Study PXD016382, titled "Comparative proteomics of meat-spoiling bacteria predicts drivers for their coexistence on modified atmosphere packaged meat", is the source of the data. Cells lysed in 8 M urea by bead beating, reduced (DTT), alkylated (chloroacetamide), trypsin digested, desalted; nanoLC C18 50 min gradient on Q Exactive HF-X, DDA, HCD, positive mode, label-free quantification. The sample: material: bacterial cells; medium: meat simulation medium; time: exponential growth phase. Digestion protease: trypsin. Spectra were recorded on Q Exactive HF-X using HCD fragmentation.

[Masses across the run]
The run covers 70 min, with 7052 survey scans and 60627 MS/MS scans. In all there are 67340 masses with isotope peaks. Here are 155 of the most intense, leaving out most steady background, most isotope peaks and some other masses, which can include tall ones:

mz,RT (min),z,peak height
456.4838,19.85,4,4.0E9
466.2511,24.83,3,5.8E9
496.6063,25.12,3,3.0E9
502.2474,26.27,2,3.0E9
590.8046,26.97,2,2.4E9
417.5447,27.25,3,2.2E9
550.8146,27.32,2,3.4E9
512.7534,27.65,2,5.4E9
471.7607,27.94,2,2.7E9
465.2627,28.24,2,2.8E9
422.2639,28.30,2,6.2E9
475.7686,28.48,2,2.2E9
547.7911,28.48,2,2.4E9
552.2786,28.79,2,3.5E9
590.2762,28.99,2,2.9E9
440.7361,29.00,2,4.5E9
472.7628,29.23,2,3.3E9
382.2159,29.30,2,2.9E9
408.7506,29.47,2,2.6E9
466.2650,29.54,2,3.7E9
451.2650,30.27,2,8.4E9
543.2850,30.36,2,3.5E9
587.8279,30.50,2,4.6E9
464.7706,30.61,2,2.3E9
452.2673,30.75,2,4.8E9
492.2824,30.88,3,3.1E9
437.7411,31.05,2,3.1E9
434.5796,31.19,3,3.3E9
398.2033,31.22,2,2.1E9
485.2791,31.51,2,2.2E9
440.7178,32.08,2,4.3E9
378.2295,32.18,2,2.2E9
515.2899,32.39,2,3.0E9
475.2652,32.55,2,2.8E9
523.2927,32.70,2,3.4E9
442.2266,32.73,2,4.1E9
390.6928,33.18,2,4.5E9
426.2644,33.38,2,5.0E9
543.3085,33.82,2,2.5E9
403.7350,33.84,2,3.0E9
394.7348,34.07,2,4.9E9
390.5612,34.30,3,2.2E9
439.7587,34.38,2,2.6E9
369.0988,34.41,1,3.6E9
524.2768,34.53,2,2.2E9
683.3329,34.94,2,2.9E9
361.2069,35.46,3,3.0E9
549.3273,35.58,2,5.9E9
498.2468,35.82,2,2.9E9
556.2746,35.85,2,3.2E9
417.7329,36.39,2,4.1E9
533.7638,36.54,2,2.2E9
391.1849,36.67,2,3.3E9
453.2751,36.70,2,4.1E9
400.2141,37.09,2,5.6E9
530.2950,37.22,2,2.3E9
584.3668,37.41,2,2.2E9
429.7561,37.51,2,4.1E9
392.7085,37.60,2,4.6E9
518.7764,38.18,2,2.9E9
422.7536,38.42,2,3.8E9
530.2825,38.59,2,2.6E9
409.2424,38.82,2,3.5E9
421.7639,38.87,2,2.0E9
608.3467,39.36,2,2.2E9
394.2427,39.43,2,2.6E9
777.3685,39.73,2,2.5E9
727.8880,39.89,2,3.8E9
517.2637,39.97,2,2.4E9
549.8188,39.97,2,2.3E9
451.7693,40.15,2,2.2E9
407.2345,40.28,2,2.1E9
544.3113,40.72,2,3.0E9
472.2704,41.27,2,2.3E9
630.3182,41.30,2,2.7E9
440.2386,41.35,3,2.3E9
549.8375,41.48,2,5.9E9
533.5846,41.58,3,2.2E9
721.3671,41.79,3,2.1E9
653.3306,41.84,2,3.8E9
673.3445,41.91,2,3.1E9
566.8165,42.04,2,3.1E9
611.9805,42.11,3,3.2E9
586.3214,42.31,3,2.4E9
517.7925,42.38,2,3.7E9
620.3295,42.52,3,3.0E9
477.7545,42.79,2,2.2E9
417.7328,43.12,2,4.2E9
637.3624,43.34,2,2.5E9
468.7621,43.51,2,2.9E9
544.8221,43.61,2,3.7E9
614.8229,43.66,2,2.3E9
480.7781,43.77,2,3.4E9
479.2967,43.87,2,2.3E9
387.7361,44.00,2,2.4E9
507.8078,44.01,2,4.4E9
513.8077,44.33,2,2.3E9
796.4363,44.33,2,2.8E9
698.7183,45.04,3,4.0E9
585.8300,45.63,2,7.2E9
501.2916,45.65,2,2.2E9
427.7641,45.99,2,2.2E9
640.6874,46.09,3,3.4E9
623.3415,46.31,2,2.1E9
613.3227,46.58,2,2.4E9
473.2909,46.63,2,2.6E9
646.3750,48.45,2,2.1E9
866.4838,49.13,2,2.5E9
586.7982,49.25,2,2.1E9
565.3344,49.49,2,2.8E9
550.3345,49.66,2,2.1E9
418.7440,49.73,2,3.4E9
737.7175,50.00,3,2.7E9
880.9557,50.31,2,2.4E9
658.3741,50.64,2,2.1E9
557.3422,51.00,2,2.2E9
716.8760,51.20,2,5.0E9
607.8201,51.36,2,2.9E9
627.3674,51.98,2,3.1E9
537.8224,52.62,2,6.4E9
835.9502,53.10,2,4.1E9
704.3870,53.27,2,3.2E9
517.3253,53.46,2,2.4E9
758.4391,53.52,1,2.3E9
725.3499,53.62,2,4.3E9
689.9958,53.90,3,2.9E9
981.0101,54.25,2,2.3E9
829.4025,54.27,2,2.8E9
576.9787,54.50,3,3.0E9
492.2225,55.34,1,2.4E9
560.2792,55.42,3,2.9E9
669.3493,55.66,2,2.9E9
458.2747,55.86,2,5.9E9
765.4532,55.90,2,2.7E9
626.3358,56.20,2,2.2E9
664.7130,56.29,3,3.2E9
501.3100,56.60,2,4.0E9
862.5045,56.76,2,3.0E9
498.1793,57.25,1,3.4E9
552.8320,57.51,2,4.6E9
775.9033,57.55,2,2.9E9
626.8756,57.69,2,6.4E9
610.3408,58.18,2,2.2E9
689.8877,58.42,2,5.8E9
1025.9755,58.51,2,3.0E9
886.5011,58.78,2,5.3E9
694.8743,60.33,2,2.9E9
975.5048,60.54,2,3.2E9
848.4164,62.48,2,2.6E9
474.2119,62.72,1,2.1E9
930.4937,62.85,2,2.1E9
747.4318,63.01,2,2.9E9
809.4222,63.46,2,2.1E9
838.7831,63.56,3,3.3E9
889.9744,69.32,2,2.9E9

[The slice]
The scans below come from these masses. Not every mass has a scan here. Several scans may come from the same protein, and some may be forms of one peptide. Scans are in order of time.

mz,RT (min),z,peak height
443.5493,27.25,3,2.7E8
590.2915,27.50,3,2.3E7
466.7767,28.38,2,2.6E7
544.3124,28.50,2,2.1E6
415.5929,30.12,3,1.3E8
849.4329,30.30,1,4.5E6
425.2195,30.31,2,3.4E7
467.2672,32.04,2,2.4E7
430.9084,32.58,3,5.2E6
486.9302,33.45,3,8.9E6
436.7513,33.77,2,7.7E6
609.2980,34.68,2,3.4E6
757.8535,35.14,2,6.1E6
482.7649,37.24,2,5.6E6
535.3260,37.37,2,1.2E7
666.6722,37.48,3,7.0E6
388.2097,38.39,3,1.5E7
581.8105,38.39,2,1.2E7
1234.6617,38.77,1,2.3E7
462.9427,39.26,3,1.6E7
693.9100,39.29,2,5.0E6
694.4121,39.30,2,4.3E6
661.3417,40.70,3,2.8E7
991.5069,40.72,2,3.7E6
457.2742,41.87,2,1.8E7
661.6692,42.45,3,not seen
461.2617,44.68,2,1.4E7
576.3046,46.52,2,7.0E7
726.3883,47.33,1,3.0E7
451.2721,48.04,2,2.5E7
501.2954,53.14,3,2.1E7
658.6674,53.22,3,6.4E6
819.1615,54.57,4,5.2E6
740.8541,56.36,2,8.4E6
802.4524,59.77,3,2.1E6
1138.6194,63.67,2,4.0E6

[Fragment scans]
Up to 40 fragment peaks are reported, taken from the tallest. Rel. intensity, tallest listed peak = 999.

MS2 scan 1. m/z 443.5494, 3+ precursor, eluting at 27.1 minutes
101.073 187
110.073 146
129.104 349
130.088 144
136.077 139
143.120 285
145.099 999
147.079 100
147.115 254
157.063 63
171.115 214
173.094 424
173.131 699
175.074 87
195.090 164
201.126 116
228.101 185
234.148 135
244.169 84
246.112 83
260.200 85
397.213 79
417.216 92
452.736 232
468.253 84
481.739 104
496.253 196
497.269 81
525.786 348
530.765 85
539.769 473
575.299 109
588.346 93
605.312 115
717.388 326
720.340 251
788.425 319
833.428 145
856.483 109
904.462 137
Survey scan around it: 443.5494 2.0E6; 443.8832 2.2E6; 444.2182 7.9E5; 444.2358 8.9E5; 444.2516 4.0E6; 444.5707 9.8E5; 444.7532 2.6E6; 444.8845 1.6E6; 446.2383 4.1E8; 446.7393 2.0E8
Assignment: no reliable match

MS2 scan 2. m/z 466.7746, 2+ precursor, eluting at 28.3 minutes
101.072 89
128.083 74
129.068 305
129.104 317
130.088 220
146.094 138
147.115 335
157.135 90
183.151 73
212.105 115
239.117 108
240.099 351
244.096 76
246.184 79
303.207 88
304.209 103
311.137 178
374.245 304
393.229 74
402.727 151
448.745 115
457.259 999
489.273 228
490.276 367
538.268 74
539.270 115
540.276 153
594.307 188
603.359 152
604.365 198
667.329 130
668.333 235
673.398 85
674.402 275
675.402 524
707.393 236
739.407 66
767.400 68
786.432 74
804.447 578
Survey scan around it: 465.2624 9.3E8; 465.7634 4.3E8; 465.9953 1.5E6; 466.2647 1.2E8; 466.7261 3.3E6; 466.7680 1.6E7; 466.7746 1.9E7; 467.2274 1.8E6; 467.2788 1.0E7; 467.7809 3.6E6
Assignment: KPLNSFAR
Conf.: confident, 99%
Competing matches: none
From: 30S ribosomal protein S20 (KII88_08495, A0AB35G1C5)
Fragment annotation:
- 393.229: y(3)
- 402.727: y(7)(2+)
- 594.307: y(5)
- 707.393: y(6)
- 786.432: y(7)-H2O
- 804.447: y(7)
Looks chimeric with: QQAIDAGVK [z=2] - y(1) 147.115, y(2) 246.184, y(3) 303.207, y(4) 374.245, y(5) 489.273, y(7) 673.398

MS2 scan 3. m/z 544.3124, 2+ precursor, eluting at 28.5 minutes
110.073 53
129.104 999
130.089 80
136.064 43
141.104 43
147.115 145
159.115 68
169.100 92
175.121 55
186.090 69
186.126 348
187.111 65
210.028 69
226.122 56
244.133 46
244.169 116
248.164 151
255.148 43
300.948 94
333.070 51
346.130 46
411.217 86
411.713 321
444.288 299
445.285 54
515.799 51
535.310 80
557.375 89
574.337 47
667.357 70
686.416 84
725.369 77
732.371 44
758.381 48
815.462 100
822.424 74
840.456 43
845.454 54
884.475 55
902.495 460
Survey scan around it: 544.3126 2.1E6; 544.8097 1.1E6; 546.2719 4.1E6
Assignment: GKSEELPVTK
Conf.: confident, 99%
Competing matches: none
From: 30S ribosomal protein S20 (KII88_08495, A0AB35G1C5)
Fragment annotation:
- 129.104: y(1)-H2O
- 130.089: y(1)-NH3
- 147.115: y(1)
- 169.100: b(2)-NH3
- 186.126: b(2)
- 248.164: y(2)
- 255.148: b(3)-H2O
- 346.130: internal-SEE
- 444.288: y(4)
- 515.799: y(9)(2+)
- 535.310: parent-H2O(2+)
- 557.375: y(5)
- 686.416: y(6)
- 815.462: y(7)
- 840.456: b(8)
- 902.495: y(8)

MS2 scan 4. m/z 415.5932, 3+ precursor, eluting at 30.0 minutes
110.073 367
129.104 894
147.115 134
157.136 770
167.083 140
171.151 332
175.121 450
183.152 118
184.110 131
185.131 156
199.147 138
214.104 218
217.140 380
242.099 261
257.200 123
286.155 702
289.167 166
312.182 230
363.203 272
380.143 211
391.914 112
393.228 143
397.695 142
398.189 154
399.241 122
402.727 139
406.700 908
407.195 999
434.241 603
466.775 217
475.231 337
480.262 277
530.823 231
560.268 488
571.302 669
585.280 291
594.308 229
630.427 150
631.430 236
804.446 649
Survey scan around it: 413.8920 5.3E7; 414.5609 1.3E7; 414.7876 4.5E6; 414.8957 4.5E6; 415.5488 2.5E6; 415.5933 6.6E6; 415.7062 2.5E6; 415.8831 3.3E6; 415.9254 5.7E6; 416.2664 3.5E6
Compared with scan 2, the neutral mass is about 312.22 Da heavier. The peaks in common include scan 2's y(3), y(5), y(7) and y(7)(2+).
Assignment: ALKKPLNSFAR
Conf.: confident, 99%
Competing matches: none
From: 30S ribosomal protein S20 (KII88_08495, A0AB35G1C5)
Fragment annotation:
- 157.136: a(2)
- 175.121: y(1)
- 185.131: b(2)
- 391.914: y(10)(3+)
- 393.228: y(3)
- 402.727: y(7)(2+)
- 466.775: y(8)(2+)
- 480.262: y(4)
- 530.823: y(9)(2+)
- 594.308: y(5)
- 804.446: y(7)

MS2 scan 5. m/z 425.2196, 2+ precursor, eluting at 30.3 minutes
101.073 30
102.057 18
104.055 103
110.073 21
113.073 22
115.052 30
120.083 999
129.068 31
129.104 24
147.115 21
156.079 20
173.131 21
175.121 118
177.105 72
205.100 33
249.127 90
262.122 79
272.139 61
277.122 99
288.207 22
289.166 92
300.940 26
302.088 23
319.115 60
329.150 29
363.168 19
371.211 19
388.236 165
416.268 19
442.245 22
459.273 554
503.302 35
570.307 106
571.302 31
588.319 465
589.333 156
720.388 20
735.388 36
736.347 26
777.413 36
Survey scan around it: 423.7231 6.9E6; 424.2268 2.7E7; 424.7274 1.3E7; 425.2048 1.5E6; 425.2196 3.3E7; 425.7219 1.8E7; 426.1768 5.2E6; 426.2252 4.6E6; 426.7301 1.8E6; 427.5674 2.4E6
Assignment: GGFEAVNR
Conf.: confident, 99%
Competing matches: none
From: ABC transporter substrate-binding protein/permease (KII88_01910, A0AB35FXG3)
Fragment annotation:
- 102.057: Imm-E
- 115.052: b(2)
- 120.083: Imm-F
- 175.121: y(1)
- 177.105: internal-GF-CO
- 205.100: internal-GF
- 249.127: internal-FE-CO
- 262.122: b(3)
- 272.139: y(2)-NH3
- 277.122: internal-FE
- 289.166: y(2)
- 371.211: y(3)-NH3
- 388.236: y(3)
- 442.245: y(4)-NH3
- 459.273: y(4)
- 570.307: y(5)-H2O
- 588.319: y(5)
- 735.388: y(6)

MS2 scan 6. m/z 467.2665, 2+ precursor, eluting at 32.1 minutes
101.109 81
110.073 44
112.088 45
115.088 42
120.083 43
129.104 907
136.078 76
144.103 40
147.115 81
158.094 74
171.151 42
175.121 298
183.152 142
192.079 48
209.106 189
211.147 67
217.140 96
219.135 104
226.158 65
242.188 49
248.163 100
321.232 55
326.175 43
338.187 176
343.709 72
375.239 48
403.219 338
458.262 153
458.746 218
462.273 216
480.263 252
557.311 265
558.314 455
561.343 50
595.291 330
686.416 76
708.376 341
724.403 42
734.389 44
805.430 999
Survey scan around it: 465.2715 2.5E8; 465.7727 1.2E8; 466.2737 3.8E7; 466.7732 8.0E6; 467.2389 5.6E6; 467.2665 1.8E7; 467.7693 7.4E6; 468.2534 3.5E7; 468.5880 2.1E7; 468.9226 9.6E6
Compared with scan 2, the neutral mass is about 0.98 Da heavier. Moved by the same mass, divided by the ion's charge: scan 2's y(5) to 595.291, y(6) to 708.376, y(7) to 805.430, y(7)(2+) to 403.219.
Assignment: KPLN[Deamidated]SFAR
Conf.: confident, 99%
Competing matches: none
From: 30S ribosomal protein S20 (KII88_08495, A0AB35G1C5)
Fragment annotation:
- 101.109: a(1)
- 112.088: Imm-R-NH3
- 120.083: Imm-F
- 158.094: y(1)-NH3
- 175.121: y(1)
- 183.152: internal-PL-CO
- 211.147: internal-PL
- 226.158: b(2)
- 321.232: b(3)-H2O
- 326.175: internal-PLN[Deamidated]
- 403.219: y(7)(2+)
- 458.262: parent-H2O(2+)
- 480.263: y(4)
- 595.291: y(5)
- 708.376: y(6)
- 805.430: y(7)

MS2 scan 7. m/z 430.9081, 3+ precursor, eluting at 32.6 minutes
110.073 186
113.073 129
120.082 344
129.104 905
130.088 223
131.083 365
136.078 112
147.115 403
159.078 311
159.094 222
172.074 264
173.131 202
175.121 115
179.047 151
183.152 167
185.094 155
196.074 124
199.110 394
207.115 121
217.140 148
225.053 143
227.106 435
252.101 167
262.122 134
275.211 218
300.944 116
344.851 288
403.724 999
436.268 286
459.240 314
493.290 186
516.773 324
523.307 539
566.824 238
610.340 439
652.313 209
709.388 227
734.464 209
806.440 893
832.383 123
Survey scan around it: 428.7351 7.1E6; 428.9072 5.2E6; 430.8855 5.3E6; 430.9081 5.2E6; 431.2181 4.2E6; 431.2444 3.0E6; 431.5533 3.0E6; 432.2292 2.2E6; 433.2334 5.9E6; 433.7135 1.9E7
Assignment: ASFNHGFAAIKK
Conf.: confident, 99%
Competing matches: none
From: ABC transporter substrate-binding protein/permease (KII88_01910, A0AB35FXG3)
Fragment annotation:
- 110.073: Imm-H
- 120.082: Imm-F
- 129.104: y(1)-H2O
- 130.088: y(1)-NH3
- 131.083: a(2)
- 147.115: y(1)
- 159.078: b(2)
- 275.211: y(2)
- 436.268: y(8)(2+)
- 493.290: y(9)(2+)
- 566.824: y(10)(2+)
- 610.340: y(11)(2+)
- 734.464: y(7)
- 832.383: b(8)

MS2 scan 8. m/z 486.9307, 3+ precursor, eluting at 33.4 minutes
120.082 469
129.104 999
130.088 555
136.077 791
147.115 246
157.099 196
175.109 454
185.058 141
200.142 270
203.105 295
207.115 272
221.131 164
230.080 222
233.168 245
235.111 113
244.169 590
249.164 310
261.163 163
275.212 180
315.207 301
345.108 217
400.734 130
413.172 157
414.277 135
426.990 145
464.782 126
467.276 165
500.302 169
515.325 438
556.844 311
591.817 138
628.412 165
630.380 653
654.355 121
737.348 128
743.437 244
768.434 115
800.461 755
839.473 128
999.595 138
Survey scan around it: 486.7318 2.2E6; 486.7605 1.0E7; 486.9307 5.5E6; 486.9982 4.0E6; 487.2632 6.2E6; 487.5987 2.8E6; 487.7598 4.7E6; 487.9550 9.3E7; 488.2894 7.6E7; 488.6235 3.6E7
Assignment: YLGASQATFSGTKK
Conf.: fairly confident, 90%
Competing matches: none
From: ABC transporter substrate-binding protein/permease (KII88_01910, A0AB35FXG3)
Fragment annotation:
- 120.082: Imm-F
- 129.104: y(1)-H2O
- 130.088: y(1)-NH3
- 136.077: Imm-Y
- 147.115: y(1)
- 249.164: a(2)
- 275.212: y(2)
- 591.817: y(12)(2+)
- 768.434: y(7)
- 839.473: y(8)
Looks chimeric with: DNDLTVAPK [z=2] - b(2) 230.080, y(2) 244.169, y(3) 315.207, b(3) 345.108, y(4) 414.277, y(5) 515.325, y(6) 628.412, y(7) 743.437

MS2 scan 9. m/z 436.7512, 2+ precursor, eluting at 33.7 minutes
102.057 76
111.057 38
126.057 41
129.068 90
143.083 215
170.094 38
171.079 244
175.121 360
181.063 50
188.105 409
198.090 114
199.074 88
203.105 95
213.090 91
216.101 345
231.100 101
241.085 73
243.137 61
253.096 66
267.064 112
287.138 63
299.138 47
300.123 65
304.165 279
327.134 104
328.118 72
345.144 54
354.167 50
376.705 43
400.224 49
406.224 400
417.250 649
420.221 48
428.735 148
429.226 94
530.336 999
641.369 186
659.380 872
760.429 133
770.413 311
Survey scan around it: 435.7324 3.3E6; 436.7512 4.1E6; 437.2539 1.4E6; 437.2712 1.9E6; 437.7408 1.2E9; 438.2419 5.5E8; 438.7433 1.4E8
Assignment: QNIIDAAK
Conf.: tentative, 60%
Competing matches: none
From: LacI family DNA-binding transcriptional regulator (KIJ07_03290, A0ABS7V310), if the peptide is right
Fragment annotation: none made

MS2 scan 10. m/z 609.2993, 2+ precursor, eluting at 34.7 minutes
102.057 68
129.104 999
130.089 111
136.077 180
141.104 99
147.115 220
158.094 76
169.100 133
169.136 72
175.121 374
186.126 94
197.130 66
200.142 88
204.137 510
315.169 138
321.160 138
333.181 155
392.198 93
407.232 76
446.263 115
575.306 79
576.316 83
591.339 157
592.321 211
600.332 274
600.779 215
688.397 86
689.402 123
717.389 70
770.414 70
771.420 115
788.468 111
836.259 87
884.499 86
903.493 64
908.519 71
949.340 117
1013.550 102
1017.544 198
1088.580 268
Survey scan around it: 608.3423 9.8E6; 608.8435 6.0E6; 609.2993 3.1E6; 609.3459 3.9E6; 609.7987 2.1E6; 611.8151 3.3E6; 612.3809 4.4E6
Assignment: RENFTYTMR
Conf.: tentative, 45%
Competing matches: none
From: ABC transporter substrate-binding protein/permease (KII88_01910, A0AB35FXG3), if the peptide is right
Fragment annotation:
- 136.077: Imm-Y
- 158.094: y(1)-NH3
- 175.121: y(1)
- 600.779: parent-NH3(2+)

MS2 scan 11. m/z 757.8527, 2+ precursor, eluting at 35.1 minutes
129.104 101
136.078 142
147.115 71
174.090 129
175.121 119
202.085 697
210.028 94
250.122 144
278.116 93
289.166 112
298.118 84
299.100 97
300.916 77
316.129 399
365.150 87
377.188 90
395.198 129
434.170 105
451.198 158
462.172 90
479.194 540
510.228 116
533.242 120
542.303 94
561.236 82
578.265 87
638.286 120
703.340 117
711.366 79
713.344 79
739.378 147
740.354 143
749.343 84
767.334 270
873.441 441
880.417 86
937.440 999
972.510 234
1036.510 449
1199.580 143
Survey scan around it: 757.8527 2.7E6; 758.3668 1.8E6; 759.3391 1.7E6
Assignment: NSNYVGIEQDTM[Oxidation]K
Conf.: confident, 99%
Competing matches: none
From: ABC transporter substrate-binding protein/permease (KII88_01910, A0AB35FXG3)
Fragment annotation:
- 129.104: y(1)-H2O
- 136.078: Imm-Y
- 147.115: y(1)
- 174.090: a(2)
- 202.085: b(2)
- 250.122: internal-NY-CO
- 278.116: internal-NY
- 298.118: b(3)-H2O
- 299.100: b(3)-NH3
- 316.129: b(3)
- 365.150: internal-SNY
- 377.188: y(3)-H2O
- 395.198: y(3)
- 451.198: a(4)
- 462.172: b(4)-NH3
- 479.194: b(4)
- 510.228: y(4)
- 561.236: b(5)-NH3
- 578.265: b(5)
- 638.286: y(5)
- 749.343: parent-NH3(2+)
- 767.334: y(6)
- 873.441: y(8)-CH4SO
- 880.417: y(7)
- 937.440: y(8)
- 972.510: y(9)-CH4SO
- 1036.510: y(9)
- 1199.580: y(10)

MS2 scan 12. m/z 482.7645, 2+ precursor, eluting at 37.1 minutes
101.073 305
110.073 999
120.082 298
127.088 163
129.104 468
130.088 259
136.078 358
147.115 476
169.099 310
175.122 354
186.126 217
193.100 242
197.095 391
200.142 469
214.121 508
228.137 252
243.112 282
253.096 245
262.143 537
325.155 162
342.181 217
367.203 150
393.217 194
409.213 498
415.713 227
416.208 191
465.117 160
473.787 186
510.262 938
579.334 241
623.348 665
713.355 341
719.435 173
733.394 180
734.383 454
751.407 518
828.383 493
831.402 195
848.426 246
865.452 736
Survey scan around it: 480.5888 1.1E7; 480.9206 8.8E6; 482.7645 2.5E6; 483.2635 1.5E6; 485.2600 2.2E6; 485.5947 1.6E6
Assignment: VNQLTFDK
Conf.: confident, 99%
Competing matches: none
From: YfhO family protein (KIJ07_01315, A0ABS7V1Y2)
Fragment annotation:
- 101.073: Imm-Q
- 120.082: Imm-F
- 129.104: y(1)-H2O
- 130.088: y(1)-NH3
- 147.115: y(1)
- 186.126: a(2)
- 197.095: b(2)-NH3
- 214.121: b(2)
- 243.112: internal-NQ
- 262.143: y(2)
- 325.155: b(3)-NH3
- 342.181: b(3)
- 367.203: y(6)-H2O(2+)
- 409.213: y(3)
- 510.262: y(4)
- 623.348: y(5)
- 733.394: y(6)-H2O
- 734.383: y(6)-NH3
- 751.407: y(6)
- 848.426: y(7)-NH3
- 865.452: y(7)

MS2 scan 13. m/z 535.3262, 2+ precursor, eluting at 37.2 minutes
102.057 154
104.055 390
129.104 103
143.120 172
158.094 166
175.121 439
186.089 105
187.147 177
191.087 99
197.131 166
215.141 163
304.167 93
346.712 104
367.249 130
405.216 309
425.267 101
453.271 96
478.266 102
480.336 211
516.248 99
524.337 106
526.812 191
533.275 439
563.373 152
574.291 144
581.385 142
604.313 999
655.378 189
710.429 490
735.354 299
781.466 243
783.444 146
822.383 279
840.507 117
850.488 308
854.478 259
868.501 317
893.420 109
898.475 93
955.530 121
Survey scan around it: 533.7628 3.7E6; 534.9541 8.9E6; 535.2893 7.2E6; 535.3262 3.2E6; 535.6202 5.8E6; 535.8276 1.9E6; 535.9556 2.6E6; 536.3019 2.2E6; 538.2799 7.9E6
Assignment: RVIMPQGLR
Conf.: tentative, 60%
Competing matches: none
From: ABC transporter substrate-binding protein/permease (KII88_01910, A0AB35FXG3), if the peptide is right
Fragment annotation:
- 104.055: Imm-M
- 158.094: y(1)-NH3
- 175.121: y(1)
- 526.812: parent-NH3(2+)

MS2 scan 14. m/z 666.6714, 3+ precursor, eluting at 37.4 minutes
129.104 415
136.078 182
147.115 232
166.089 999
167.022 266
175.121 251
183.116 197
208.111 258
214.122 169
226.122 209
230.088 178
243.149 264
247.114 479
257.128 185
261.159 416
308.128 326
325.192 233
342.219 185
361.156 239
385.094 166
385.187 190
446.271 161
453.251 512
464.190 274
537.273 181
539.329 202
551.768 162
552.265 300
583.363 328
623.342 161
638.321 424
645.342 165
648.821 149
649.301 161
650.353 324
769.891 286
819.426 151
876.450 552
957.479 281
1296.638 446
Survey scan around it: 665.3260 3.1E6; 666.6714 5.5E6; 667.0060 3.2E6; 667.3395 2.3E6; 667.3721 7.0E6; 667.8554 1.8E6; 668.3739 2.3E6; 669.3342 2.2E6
Assignment: VM[Oxidation]NVNKPGNAGSYGFAVEK
Conf.: fairly confident, 90%
Competing matches: none
From: ABC transporter substrate-binding protein/permease (KII88_01910, A0AB35FXG3)
Fragment annotation:
- 129.104: y(1)-H2O
- 136.078: Imm-Y
- 147.115: y(1)
- 183.116: b(2)-CH4SO
- 247.114: b(2)
- 308.128: internal-GSY
- 342.219: internal-VNK
- 361.156: b(3)
- 446.271: y(4)
- 645.342: parent-CH4SO(3+)
- 648.821: y(13)(2+)
- 650.353: y(6)
- 769.891: y(15)(2+)
- 819.426: y(16)(2+)
- 876.450: y(17)(2+)
- 957.479: y(9)
- 1296.638: y(13)

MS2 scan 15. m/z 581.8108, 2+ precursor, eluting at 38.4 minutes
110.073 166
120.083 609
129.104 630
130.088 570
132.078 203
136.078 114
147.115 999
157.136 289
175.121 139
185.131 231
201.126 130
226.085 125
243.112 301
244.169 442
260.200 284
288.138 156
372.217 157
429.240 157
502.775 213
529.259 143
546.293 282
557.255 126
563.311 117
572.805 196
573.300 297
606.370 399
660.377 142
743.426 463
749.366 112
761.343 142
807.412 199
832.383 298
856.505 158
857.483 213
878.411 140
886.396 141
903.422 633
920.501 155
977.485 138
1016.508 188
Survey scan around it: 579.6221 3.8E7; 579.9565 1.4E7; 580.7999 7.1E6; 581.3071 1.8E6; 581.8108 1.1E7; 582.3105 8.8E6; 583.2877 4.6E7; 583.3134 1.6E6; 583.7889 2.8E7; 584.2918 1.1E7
Relative to scan 7, this peptide measures about 128.10 Da lighter. Recurring here: scan 7's b(8) and y(1). Shifted by that mass, divided by the ion's charge: that scan's y(7) to 606.370 (y(6) here), y(8)(2+) to 372.217 (y(7)(2+) here), y(9)(2+) to 429.240 (y(8)(2+) here), y(10)(2+) to 502.775 (y(9)(2+) here), y(11)(2+) to 546.293 (y(10)(2+) here).
Assignment: ASFNHGFAAIK
Conf.: confident, 99%
Competing matches: none
From: ABC transporter substrate-binding protein/permease (KII88_01910, A0AB35FXG3)
Fragment annotation:
- 110.073: Imm-H
- 120.083: Imm-F
- 129.104: y(1)-H2O
- 130.088: y(1)-NH3
- 147.115: y(1)
- 157.136: internal-AI-CO
- 185.131: internal-AI
- 260.200: y(2)
- 288.138: b(3)-H2O
- 372.217: y(7)(2+)
- 429.240: y(8)(2+)
- 502.775: y(9)(2+)
- 529.259: a(5)
- 546.293: y(10)(2+)
- 557.255: b(5)
- 572.805: parent-H2O(2+)
- 573.300: parent-NH3(2+)
- 606.370: y(6)
- 743.426: y(7)
- 761.343: b(7)
- 832.383: b(8)
- 886.396: b(9)-NH3
- 903.422: b(9)
- 1016.508: b(10)

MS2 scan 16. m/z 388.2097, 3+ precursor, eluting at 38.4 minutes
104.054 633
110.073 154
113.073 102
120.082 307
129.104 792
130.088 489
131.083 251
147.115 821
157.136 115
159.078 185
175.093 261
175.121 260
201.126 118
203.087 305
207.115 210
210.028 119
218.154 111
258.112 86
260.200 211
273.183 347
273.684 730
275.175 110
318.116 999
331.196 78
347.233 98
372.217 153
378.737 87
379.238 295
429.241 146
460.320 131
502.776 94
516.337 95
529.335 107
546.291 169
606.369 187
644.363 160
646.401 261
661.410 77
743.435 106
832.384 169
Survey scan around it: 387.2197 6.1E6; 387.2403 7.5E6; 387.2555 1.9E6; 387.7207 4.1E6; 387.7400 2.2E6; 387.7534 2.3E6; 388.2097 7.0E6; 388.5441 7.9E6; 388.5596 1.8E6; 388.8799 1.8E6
Same neutral mass as scan 15, in a different charge state and at about the same time. Recurring here: that scan's y(1), y(2), y(6), y(7), y(7)(2+), y(8)(2+), y(9)(2+) and y(10)(2+).
Assignment: ASFNHGFAAIK
Conf.: confident, 99%
Competing matches: none
From: ABC transporter substrate-binding protein/permease (KII88_01910, A0AB35FXG3)
Fragment annotation:
- 110.073: Imm-H
- 120.082: Imm-F
- 129.104: y(1)-H2O
- 130.088: y(1)-NH3
- 131.083: a(2)
- 147.115: y(1)
- 159.078: b(2)
- 260.200: y(2)
- 275.175: y(5)(2+)
- 372.217: y(7)(2+)
- 429.241: y(8)(2+)
- 502.776: y(9)(2+)
- 546.291: y(10)(2+)
- 606.369: y(6)
- 743.435: y(7)
- 832.384: b(8)

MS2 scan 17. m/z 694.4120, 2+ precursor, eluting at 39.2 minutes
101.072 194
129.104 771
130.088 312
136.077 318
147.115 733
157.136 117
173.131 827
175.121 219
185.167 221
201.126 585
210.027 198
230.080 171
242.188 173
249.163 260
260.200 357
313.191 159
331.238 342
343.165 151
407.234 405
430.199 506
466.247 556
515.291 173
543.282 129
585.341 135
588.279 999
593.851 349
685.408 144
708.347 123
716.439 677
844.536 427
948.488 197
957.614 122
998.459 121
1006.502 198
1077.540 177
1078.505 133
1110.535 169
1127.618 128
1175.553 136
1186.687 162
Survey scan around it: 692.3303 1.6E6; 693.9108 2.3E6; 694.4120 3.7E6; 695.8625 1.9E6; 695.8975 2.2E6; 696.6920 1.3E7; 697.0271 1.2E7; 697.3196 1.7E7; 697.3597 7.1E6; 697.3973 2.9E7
Assignment: SLNDLKGQTVALK picked at isotope +1
Conf.: confident, 99%
Competing matches: none
From: ABC transporter substrate-binding protein/permease (KII88_01910, A0AB35FXG3)
Fragment annotation:
- 101.072: Imm-Q
- 129.104: y(1)-H2O
- 130.088: y(1)-NH3
- 147.115: y(1)
- 173.131: a(2)
- 201.126: b(2)
- 230.080: internal-ND
- 242.188: y(2)-H2O
- 260.200: y(2)
- 331.238: y(3)
- 343.165: internal-LND
- 430.199: b(4)
- 515.291: a(5)
- 543.282: b(5)
- 585.341: y(11)-NH3(2+)
- 593.851: y(11)(2+)
- 716.439: y(7)
- 844.536: y(8)
- 957.614: y(9)
- 1127.618: b(11)
- 1186.687: y(11)

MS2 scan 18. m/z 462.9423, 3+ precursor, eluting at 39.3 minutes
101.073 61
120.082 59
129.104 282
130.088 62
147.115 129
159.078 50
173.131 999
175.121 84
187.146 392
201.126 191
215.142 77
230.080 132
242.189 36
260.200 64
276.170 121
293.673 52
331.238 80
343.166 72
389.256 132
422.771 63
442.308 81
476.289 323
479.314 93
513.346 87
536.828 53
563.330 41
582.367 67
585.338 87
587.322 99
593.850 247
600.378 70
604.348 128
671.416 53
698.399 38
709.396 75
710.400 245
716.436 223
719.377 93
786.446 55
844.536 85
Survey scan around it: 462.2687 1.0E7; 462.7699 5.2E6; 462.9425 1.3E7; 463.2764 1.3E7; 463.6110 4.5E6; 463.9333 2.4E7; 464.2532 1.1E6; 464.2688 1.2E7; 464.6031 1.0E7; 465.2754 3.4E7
Assignment: SLNDLKGQTVALK
Conf.: confident, 99%
Competing matches: none
From: ABC transporter substrate-binding protein/permease (KII88_01910, A0AB35FXG3)
Fragment annotation:
- 101.073: Imm-Q
- 129.104: y(1)-H2O
- 130.088: y(1)-NH3
- 147.115: y(1)
- 173.131: a(2)
- 201.126: b(2)
- 230.080: internal-ND
- 242.189: y(2)-H2O
- 260.200: y(2)
- 331.238: y(3)
- 343.166: internal-LND
- 422.771: y(8)(2+)
- 479.314: y(9)(2+)
- 513.346: y(5)-H2O
- 536.828: y(10)(2+)
- 585.338: y(11)-NH3(2+)
- 593.850: y(11)(2+)
- 716.436: y(7)
- 844.536: y(8)
Looks chimeric with: KSIIASADQSLTR [z=3] - y(1) 175.121, y(2) 276.170, y(3) 389.256, b(4) 442.308, y(4) 476.289, b(6) 600.378, y(5) 604.348, b(7) 671.416, y(6) 719.377, b(8) 786.446

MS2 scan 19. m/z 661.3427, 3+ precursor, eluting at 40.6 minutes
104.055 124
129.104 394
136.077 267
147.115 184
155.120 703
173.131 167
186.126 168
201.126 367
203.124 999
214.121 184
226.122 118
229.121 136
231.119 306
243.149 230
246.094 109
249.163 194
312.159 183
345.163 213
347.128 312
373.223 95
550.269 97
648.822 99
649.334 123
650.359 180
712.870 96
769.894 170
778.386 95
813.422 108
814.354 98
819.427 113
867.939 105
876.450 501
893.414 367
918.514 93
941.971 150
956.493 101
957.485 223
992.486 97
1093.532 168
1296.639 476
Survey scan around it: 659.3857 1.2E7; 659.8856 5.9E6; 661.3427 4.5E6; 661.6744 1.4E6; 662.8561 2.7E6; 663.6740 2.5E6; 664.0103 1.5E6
Compared with scan 14, the neutral mass is about 15.99 Da lighter. Shared peaks include that scan's y(1), y(6), y(9), y(13), y(13)(2+), y(15)(2+), y(16)(2+) and y(17)(2+). Moved by the same mass: scan 14's b(3) to 345.163.
Assignment: VMNVNKPGNAGSYGFAVEK
Conf.: confident, 99%
Competing matches: none
From: ABC transporter substrate-binding protein/permease (KII88_01910, A0AB35FXG3)
Fragment annotation:
- 104.055: Imm-M
- 129.104: y(1)-H2O
- 136.077: Imm-Y
- 147.115: y(1)
- 186.126: internal-NV-CO
- 203.124: a(2)
- 214.121: internal-NV
- 231.119: b(2)
- 243.149: internal-NK
- 246.094: internal-MN
- 345.163: b(3)
- 648.822: y(13)(2+)
- 650.359: y(6)
- 712.870: y(14)(2+)
- 769.894: y(15)(2+)
- 813.422: y(7)
- 819.427: y(16)(2+)
- 867.939: y(17)-NH3(2+)
- 876.450: y(17)(2+)
- 941.971: y(18)(2+)
- 957.485: y(9)
- 1296.639: y(13)
Looks chimeric with: EVTVDEVNAAM[Oxidation]K [z=2] - b(2) 229.121, y(5) 550.269, y(7) 778.386, y(8) 893.414, y(9) 992.486, y(10) 1093.532

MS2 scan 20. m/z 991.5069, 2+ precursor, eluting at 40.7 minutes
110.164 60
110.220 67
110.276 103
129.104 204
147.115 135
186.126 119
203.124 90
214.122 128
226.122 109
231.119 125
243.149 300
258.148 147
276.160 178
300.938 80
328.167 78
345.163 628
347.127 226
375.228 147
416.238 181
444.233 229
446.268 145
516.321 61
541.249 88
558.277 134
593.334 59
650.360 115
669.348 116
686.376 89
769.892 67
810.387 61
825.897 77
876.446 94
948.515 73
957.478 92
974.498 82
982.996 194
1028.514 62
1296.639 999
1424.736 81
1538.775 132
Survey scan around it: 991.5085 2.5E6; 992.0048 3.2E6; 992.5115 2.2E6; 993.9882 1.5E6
The same neutral mass as scan 19, in a different charge state and at about the same time. The peaks in common include that scan's b(2), b(3), y(1), y(6), y(9), y(13), y(15)(2+) and y(17)(2+).
Assignment: VMNVNKPGNAGSYGFAVEK
Conf.: confident, 99%
Competing matches: none
From: ABC transporter substrate-binding protein/permease (KII88_01910, A0AB35FXG3)
Fragment annotation:
- 129.104: y(1)-H2O
- 147.115: y(1)
- 186.126: internal-NV-CO
- 203.124: a(2)
- 214.122: internal-NV
- 231.119: b(2)
- 243.149: internal-NK
- 258.148: y(2)-H2O
- 276.160: y(2)
- 328.167: internal-NVN
- 345.163: b(3)
- 375.228: y(3)
- 416.238: a(4)
- 444.233: b(4)
- 446.268: y(4)
- 541.249: b(5)-NH3
- 558.277: b(5)
- 593.334: y(5)
- 650.360: y(6)
- 669.348: b(6)-NH3
- 686.376: b(6)
- 769.892: y(15)(2+)
- 876.446: y(17)(2+)
- 957.478: y(9)
- 982.996: parent-NH3(2+)
- 1028.514: y(10)
- 1296.639: y(13)
- 1424.736: y(14)
- 1538.775: y(15)

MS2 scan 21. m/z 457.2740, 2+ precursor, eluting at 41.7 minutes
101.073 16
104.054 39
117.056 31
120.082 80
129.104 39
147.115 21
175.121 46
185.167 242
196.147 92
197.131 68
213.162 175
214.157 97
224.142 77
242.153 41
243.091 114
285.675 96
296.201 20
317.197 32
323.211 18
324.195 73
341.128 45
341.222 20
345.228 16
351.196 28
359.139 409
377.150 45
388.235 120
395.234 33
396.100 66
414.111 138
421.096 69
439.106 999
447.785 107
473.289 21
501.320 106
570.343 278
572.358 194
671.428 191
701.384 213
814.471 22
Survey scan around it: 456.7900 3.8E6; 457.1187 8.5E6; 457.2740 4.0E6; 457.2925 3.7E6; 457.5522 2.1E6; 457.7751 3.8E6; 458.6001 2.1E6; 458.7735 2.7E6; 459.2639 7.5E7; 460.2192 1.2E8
Assignment: VIMPQGLR
Conf.: confident, 99%
Competing matches: none
From: ABC transporter substrate-binding protein/permease (KII88_01910, A0AB35FXG3)
Fragment annotation:
- 101.073: Imm-Q
- 104.054: Imm-M
- 175.121: y(1)
- 185.167: a(2)
- 213.162: b(2)
- 285.675: y(5)(2+)
- 345.228: y(3)
- 351.196: y(6)(2+)
- 473.289: y(4)
- 570.343: y(5)
- 701.384: y(6)
- 814.471: y(7)

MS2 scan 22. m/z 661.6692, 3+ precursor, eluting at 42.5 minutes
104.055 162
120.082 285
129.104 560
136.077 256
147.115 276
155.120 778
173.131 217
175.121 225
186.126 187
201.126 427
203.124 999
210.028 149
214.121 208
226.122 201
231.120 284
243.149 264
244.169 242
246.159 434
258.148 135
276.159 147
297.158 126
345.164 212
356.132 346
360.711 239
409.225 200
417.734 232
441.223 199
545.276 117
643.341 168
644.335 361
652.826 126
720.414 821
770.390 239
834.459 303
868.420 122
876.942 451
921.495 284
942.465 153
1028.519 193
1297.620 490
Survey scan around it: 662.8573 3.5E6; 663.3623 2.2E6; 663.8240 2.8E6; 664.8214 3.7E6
Relative to scan 19, this peptide measures about 0.98 Da heavier. Shared peaks include scan 19's b(2), b(3) and y(1). Moved by the same mass, divided by the ion's charge: that scan's y(13) to 1297.620, y(15)(2+) to 770.390, y(17)(2+) to 876.942, y(18)(2+) to 942.465.
Assignment: VMNVNKPGN[Deamidated]AGSYGFAVEK
Conf.: fairly confident, 85%
Competing matches: none
From: ABC transporter substrate-binding protein/permease (KII88_01910, A0AB35FXG3)
Fragment annotation:
- 104.055: Imm-M
- 120.082: Imm-F
- 129.104: y(1)-H2O
- 136.077: Imm-Y
- 147.115: y(1)
- 203.124: a(2)
- 231.120: b(2)
- 258.148: y(2)-H2O
- 276.159: y(2)
- 345.164: b(3)
- 770.390: y(15)(2+)
- 876.942: y(17)(2+)
- 942.465: y(18)(2+)
- 1028.519: y(10)
- 1297.620: y(13)

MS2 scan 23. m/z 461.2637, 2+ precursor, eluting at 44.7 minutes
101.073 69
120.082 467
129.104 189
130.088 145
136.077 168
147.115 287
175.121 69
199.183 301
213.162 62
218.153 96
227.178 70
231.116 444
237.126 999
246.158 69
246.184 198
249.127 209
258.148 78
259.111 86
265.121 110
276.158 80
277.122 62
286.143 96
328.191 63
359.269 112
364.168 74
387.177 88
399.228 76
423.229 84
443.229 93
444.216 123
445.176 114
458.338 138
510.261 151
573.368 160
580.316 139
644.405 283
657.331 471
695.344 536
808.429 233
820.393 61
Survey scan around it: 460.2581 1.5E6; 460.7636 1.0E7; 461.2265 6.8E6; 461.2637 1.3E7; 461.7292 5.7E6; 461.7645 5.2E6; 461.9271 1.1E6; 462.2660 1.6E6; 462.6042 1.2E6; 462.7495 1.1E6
Assignment: EFADVIVK picked at isotope +1
Conf.: fairly confident, 90%
Competing matches: ILDELYR - doubtful, 5%
Different peptides fit this precursor.
Fragment annotation (top candidate):
- 120.082: Imm-F
- 129.104: y(1)-H2O
- 130.088: y(1)-NH3
- 147.115: y(1)
- 246.184: y(2)
- 249.127: a(2)
- 259.111: b(2)-H2O
- 277.122: b(2)
- 286.143: internal-ADV
- 328.191: internal-DVI
- 359.269: y(3)
- 399.228: internal-ADVI
- 445.176: b(4)-H2O
- 458.338: y(4)
- 573.368: y(5)
- 644.405: y(6)
- 657.331: b(6)-H2O

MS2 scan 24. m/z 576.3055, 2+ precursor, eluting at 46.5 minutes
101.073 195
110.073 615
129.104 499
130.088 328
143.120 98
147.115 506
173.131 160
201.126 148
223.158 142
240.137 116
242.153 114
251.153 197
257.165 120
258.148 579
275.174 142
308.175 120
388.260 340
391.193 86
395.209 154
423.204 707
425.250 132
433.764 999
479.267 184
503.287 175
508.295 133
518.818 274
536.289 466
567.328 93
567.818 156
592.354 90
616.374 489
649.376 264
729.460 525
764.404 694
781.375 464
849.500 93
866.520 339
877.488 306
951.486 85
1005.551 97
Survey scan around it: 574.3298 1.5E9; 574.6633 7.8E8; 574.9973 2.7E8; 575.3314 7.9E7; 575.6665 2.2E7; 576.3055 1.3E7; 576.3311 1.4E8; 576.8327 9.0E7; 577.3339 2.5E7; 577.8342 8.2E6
Assignment: SLGLPYGSAMR
Conf.: fairly confident, 90%
Competing matches: none
From: ABC transporter substrate-binding protein/permease (KII88_01910, A0AB35FXG3)
Fragment annotation:
- 173.131: a(2)
- 201.126: b(2)
- 240.137: b(3)-H2O
- 258.148: b(3)
- 391.193: y(7)(2+)
- 781.375: y(7)
- 951.486: y(9)

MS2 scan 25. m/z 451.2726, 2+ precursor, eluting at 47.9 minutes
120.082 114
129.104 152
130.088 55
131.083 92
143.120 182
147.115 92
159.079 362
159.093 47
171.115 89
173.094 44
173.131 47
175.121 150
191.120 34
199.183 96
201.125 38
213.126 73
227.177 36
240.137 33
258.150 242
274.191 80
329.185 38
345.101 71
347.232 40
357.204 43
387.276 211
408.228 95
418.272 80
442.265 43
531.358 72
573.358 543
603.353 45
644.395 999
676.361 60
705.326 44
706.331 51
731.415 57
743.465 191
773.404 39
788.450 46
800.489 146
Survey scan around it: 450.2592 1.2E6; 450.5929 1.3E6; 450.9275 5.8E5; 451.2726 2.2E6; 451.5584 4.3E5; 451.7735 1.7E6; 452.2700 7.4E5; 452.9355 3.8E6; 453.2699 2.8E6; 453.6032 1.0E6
Assignment: TGVAWIVR
Conf.: confident, 99%
Competing matches: none
From: ABC transporter substrate-binding protein/permease (KII88_01910, A0AB35FXG3)
Fragment annotation:
- 131.083: a(2)
- 143.120: internal-VA-CO
- 159.079: b(2)
- 159.093: Imm-W
- 171.115: internal-VA
- 175.121: y(1)
- 240.137: b(3)-H2O
- 258.150: b(3)
- 274.191: y(2)
- 329.185: b(4)
- 387.276: y(3)
- 442.265: parent-H2O(2+)
- 573.358: y(4)
- 644.395: y(5)
- 743.465: y(6)
- 800.489: y(7)

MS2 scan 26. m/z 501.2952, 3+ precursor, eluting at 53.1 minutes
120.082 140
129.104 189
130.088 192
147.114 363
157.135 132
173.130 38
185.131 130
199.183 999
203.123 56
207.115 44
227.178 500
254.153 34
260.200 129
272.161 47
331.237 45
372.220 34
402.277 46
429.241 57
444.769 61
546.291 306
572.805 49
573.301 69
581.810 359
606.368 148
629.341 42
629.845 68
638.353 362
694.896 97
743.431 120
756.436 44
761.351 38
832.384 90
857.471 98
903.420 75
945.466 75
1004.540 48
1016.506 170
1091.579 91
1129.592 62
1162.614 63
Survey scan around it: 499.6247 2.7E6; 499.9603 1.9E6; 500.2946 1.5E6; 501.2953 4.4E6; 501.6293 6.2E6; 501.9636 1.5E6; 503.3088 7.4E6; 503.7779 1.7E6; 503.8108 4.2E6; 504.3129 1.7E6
Compared with scan 16, the neutral mass is about 339.26 Da heavier. Shared peaks include scan 16's y(1), y(2), y(6), y(7), y(7)(2+), y(8)(2+) and y(10)(2+).
Assignment: ILLASFNHGFAAIK
Conf.: confident, 99%
Competing matches: none
From: ABC transporter substrate-binding protein/permease (KII88_01910, A0AB35FXG3)
Fragment annotation:
- 120.082: Imm-F
- 129.104: y(1)-H2O
- 130.088: y(1)-NH3
- 147.114: y(1)
- 157.135: internal-LA-CO
- 185.131: internal-LA
- 199.183: a(2)
- 227.178: b(2)
- 254.153: internal-LAS-H2O
- 260.200: y(2)
- 272.161: internal-LAS
- 331.237: y(3)
- 372.220: y(7)(2+)
- 402.277: y(4)
- 429.241: y(8)(2+)
- 546.291: y(10)(2+)
- 572.805: y(11)-H2O(2+)
- 573.301: y(11)-NH3(2+)
- 581.810: y(11)(2+)
- 606.368: y(6)
- 629.845: y(12)-NH3(2+)
- 638.353: y(12)(2+)
- 694.896: y(13)(2+)
- 743.431: y(7)
- 857.471: y(8)
- 1004.540: y(9)
- 1091.579: y(10)
- 1162.614: y(11)

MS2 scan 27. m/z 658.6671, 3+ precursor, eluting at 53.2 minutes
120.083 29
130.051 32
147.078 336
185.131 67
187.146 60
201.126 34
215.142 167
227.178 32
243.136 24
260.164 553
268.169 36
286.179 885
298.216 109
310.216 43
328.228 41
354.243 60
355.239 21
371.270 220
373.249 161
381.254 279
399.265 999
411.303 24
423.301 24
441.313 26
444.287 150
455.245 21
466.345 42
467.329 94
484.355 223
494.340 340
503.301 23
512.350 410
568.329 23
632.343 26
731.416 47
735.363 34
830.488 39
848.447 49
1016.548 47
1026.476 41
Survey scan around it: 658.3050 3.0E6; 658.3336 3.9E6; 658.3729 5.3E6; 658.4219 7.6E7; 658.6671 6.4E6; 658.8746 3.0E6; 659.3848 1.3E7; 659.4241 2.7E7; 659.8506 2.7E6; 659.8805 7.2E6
Assignment: HIGFIGGDNDVLDLDGTSK picked at isotope +1
Conf.: fairly confident, 85%
Competing matches: none
From: LacI family DNA-binding transcriptional regulator (KIJ07_03290, A0ABS7V310)
Fragment annotation:
- 120.083: Imm-F
- 455.245: b(4)
- 568.329: b(5)
- 735.363: y(7)
- 848.447: y(8)
- 1026.476: b(10)

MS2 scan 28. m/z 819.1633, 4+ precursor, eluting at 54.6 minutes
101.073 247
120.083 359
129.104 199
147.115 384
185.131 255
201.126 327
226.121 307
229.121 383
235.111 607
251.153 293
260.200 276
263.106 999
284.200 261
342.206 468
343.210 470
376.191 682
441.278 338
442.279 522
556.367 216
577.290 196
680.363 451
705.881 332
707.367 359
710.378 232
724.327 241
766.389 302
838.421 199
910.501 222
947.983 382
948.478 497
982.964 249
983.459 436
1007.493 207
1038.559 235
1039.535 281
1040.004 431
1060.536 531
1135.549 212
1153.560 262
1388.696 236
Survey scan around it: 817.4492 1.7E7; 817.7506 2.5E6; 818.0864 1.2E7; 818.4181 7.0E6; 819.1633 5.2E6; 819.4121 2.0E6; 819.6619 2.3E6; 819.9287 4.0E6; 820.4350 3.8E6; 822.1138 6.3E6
Assignment: EWMSLHQLQPQSYIGDWRPETGSQGTIK picked at isotope +1
Conf.: tentative, 60%
Competing matches: none
From: LacI family DNA-binding transcriptional regulator (KIJ07_03290, A0ABS7V310), if the peptide is right
Fragment annotation:
- 101.073: Imm-Q
- 129.104: y(1)-H2O
- 147.115: y(1)
- 201.126: y(4)-NH3(2+)
- 260.200: y(2)
- 577.290: b(9)(2+)
- 680.363: y(12)(2+)
- 707.367: y(19)(3+)
- 766.389: y(14)(2+)
- 947.983: y(17)(2+)
- 948.478: y(17)(2+) 13C
- 1007.493: b(8)-H2O
- 1060.536: y(19)(2+)
- 1135.549: b(9)-H2O
- 1153.560: b(9)

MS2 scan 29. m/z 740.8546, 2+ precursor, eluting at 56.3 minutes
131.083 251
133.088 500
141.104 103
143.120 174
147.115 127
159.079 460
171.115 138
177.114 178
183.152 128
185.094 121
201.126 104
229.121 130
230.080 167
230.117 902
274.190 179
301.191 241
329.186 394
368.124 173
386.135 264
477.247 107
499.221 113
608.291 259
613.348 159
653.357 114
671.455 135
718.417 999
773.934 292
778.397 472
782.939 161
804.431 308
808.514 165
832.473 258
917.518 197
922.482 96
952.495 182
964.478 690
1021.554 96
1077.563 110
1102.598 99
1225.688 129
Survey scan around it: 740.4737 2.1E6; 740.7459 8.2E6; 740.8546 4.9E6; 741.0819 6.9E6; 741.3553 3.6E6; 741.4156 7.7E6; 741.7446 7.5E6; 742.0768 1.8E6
Assignment: DNSSIWGIMTSNR
Conf.: confident, 99%
Competing matches: none
From: ABC transporter substrate-binding protein/permease (KII88_01910, A0AB35FXG3)
Fragment annotation:
- 230.080: b(2)
- 386.135: b(4)-H2O
- 477.247: y(4)
- 499.221: b(5)-H2O
- 608.291: y(5)
- 778.397: y(7)
- 964.478: y(8)
- 1077.563: y(9)

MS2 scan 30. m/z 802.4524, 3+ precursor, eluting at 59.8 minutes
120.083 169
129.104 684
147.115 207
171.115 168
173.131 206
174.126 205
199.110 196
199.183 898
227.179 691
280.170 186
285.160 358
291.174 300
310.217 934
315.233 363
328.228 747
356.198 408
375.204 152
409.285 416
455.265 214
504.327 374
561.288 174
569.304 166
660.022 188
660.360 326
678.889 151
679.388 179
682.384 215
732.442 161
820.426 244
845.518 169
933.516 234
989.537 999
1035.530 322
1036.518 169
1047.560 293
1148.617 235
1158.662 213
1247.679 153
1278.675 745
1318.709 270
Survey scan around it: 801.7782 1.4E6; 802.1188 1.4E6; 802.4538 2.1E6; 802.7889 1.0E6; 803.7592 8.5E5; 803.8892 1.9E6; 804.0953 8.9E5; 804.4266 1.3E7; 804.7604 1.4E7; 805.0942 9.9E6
Assignment: KSGIGYDVINPTGQQLDLPFLK picked at isotope +2
Conf.: fairly confident, 90%
Competing matches: none
From: YfhO family protein (KIJ07_01315, A0ABS7V1Y2)
Fragment annotation:
- 120.083: Imm-F
- 129.104: y(1)-H2O
- 147.115: y(1)
- 199.110: b(2)-NH3
- 504.327: y(4)
- 678.889: y(12)(2+)
- 679.388: y(12)(2+) 13C
- 732.442: y(6)
- 820.426: b(8)
- 845.518: y(7)
- 933.516: b(9)
- 1047.560: b(10)
- 1158.662: y(10)

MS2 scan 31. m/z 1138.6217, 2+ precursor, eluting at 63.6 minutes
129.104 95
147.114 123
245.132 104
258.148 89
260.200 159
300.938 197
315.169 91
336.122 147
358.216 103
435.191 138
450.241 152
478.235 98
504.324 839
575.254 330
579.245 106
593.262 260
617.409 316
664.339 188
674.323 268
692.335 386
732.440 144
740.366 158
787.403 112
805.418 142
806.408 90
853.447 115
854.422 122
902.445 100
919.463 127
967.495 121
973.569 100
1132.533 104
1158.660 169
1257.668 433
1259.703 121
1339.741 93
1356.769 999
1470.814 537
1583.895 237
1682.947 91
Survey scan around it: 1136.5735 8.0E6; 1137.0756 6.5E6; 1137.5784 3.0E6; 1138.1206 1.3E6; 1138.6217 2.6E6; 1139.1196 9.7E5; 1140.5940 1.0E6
Assignment: SGIGYDVINPTGQQLDLPFLK picked at isotope +1
Conf.: confident, 99%
Competing matches: none
From: YfhO family protein (KIJ07_01315, A0ABS7V1Y2)
Fragment annotation:
- 129.104: y(1)-H2O
- 147.114: y(1)
- 245.132: internal-PF
- 258.148: b(3)
- 260.200: y(2)
- 315.169: b(4)
- 336.122: internal-GYD
- 358.216: internal-LPF
- 435.191: internal-GYDV
- 450.241: a(5)
- 478.235: b(5)
- 504.324: y(4)
- 575.254: b(6)-H2O
- 593.262: b(6)
- 617.409: y(5)
- 664.339: a(7)
- 674.323: b(7)-H2O
- 692.335: b(7)
- 732.440: y(6)
- 787.403: b(8)-H2O
- 805.418: b(8)
- 902.445: b(9)-NH3
- 919.463: b(9)
- 1158.660: y(10)
- 1259.703: y(11)
- 1339.741: y(12)-NH3
- 1356.769: y(12)
- 1470.814: y(13)
- 1583.895: y(14)

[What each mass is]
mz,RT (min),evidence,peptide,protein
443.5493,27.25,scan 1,not assigned,-
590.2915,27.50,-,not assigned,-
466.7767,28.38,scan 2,KPLNSFAR,30S ribosomal protein S20 (A0AB35G1C5)
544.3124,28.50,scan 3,GKSEELPVTK,30S ribosomal protein S20 (A0AB35G1C5)
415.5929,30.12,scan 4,ALKKPLNSFAR,30S ribosomal protein S20 (A0AB35G1C5)
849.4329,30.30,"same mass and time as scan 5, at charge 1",GGFEAVNR,ABC transporter substrate-binding protein/permease (A0AB35FXG3)
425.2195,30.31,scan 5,GGFEAVNR,ABC transporter substrate-binding protein/permease (A0AB35FXG3)
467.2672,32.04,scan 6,KPLN[Deamidated]SFAR,30S ribosomal protein S20 (A0AB35G1C5)
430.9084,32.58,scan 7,ASFNHGFAAIKK,ABC transporter substrate-binding protein/permease (A0AB35FXG3)
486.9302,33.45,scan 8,YLGASQATFSGTKK,ABC transporter substrate-binding protein/permease (A0AB35FXG3)
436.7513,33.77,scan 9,QNIIDAAK (uncertain),"LacI family DNA-binding transcriptional regulator (A0ABS7V310), if the peptide is right"
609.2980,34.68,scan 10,RENFTYTMR (only a guess),"ABC transporter substrate-binding protein/permease (A0AB35FXG3), if the peptide is right"
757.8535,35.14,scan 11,NSNYVGIEQDTM[Oxidation]K,ABC transporter substrate-binding protein/permease (A0AB35FXG3)
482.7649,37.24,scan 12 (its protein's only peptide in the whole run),VNQLTFDK,YfhO family protein (A0ABS7V1Y2) (rests on one peptide)
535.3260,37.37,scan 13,RVIMPQGLR (uncertain),"ABC transporter substrate-binding protein/permease (A0AB35FXG3), if the peptide is right"
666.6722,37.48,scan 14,VM[Oxidation]NVNKPGNAGSYGFAVEK,ABC transporter substrate-binding protein/permease (A0AB35FXG3)
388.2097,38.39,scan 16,ASFNHGFAAIK,ABC transporter substrate-binding protein/permease (A0AB35FXG3)
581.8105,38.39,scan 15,ASFNHGFAAIK,ABC transporter substrate-binding protein/permease (A0AB35FXG3)
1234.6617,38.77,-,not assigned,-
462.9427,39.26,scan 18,SLNDLKGQTVALK,ABC transporter substrate-binding protein/permease (A0AB35FXG3)
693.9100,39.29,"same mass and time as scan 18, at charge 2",SLNDLKGQTVALK,ABC transporter substrate-binding protein/permease (A0AB35FXG3)
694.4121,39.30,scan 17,SLNDLKGQTVALK picked at isotope +1,ABC transporter substrate-binding protein/permease (A0AB35FXG3)
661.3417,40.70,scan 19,VMNVNKPGNAGSYGFAVEK,ABC transporter substrate-binding protein/permease (A0AB35FXG3)
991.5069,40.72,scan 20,VMNVNKPGNAGSYGFAVEK,ABC transporter substrate-binding protein/permease (A0AB35FXG3)
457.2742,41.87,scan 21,VIMPQGLR,ABC transporter substrate-binding protein/permease (A0AB35FXG3)
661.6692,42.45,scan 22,VMNVNKPGN[Deamidated]AGSYGFAVEK,ABC transporter substrate-binding protein/permease (A0AB35FXG3)
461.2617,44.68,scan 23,EFADVIVK picked at isotope +1,-
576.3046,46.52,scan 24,SLGLPYGSAMR,ABC transporter substrate-binding protein/permease (A0AB35FXG3)
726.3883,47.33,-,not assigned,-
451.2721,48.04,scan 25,TGVAWIVR,ABC transporter substrate-binding protein/permease (A0AB35FXG3)
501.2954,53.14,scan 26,ILLASFNHGFAAIK,ABC transporter substrate-binding protein/permease (A0AB35FXG3)
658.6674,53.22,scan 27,HIGFIGGDNDVLDLDGTSK picked at isotope +1,LacI family DNA-binding transcriptional regulator (A0ABS7V310)
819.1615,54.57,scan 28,EWMSLHQLQPQSYIGDWRPETGSQGTIK picked at isotope +1 (uncertain),"LacI family DNA-binding transcriptional regulator (A0ABS7V310), if the peptide is right"
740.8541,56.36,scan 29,DNSSIWGIMTSNR,ABC transporter substrate-binding protein/permease (A0AB35FXG3)
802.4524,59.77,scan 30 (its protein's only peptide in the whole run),KSGIGYDVINPTGQQLDLPFLK picked at isotope +2,YfhO family protein (A0ABS7V1Y2) (rests on one peptide)
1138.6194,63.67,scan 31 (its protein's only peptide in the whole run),SGIGYDVINPTGQQLDLPFLK picked at isotope +1,YfhO family protein (A0ABS7V1Y2) (rests on one peptide)

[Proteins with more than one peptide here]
- Scans 2, 3, 4 and 6: 3 peptides of 30S ribosomal protein S20 (KII88_08495, A0AB35G1C5). These scans cover residues 2-12 and 38-47 of its 47 residues.
- Scans 5, 7, 8, 11, 14, 15, 16, 17, 18, 19, 20, 21, 22, 24, 25, 26 and 29: 12 peptides of ABC transporter substrate-binding protein/permease (KII88_01910, A0AB35FXG3). These scans cover residues 46-58, 113-120, 127-139, 199-217, 222-236, 247-273, 371-378, 386-396 and 398-405 of its 477 residues. Scans 10 and 13 may belong here too.
- Scans 12, 30 and 31: 3 peptides of YfhO family protein (KIJ07_01315, A0ABS7V1Y2). These scans cover residues 420-427 and 474-495 of its 565 residues.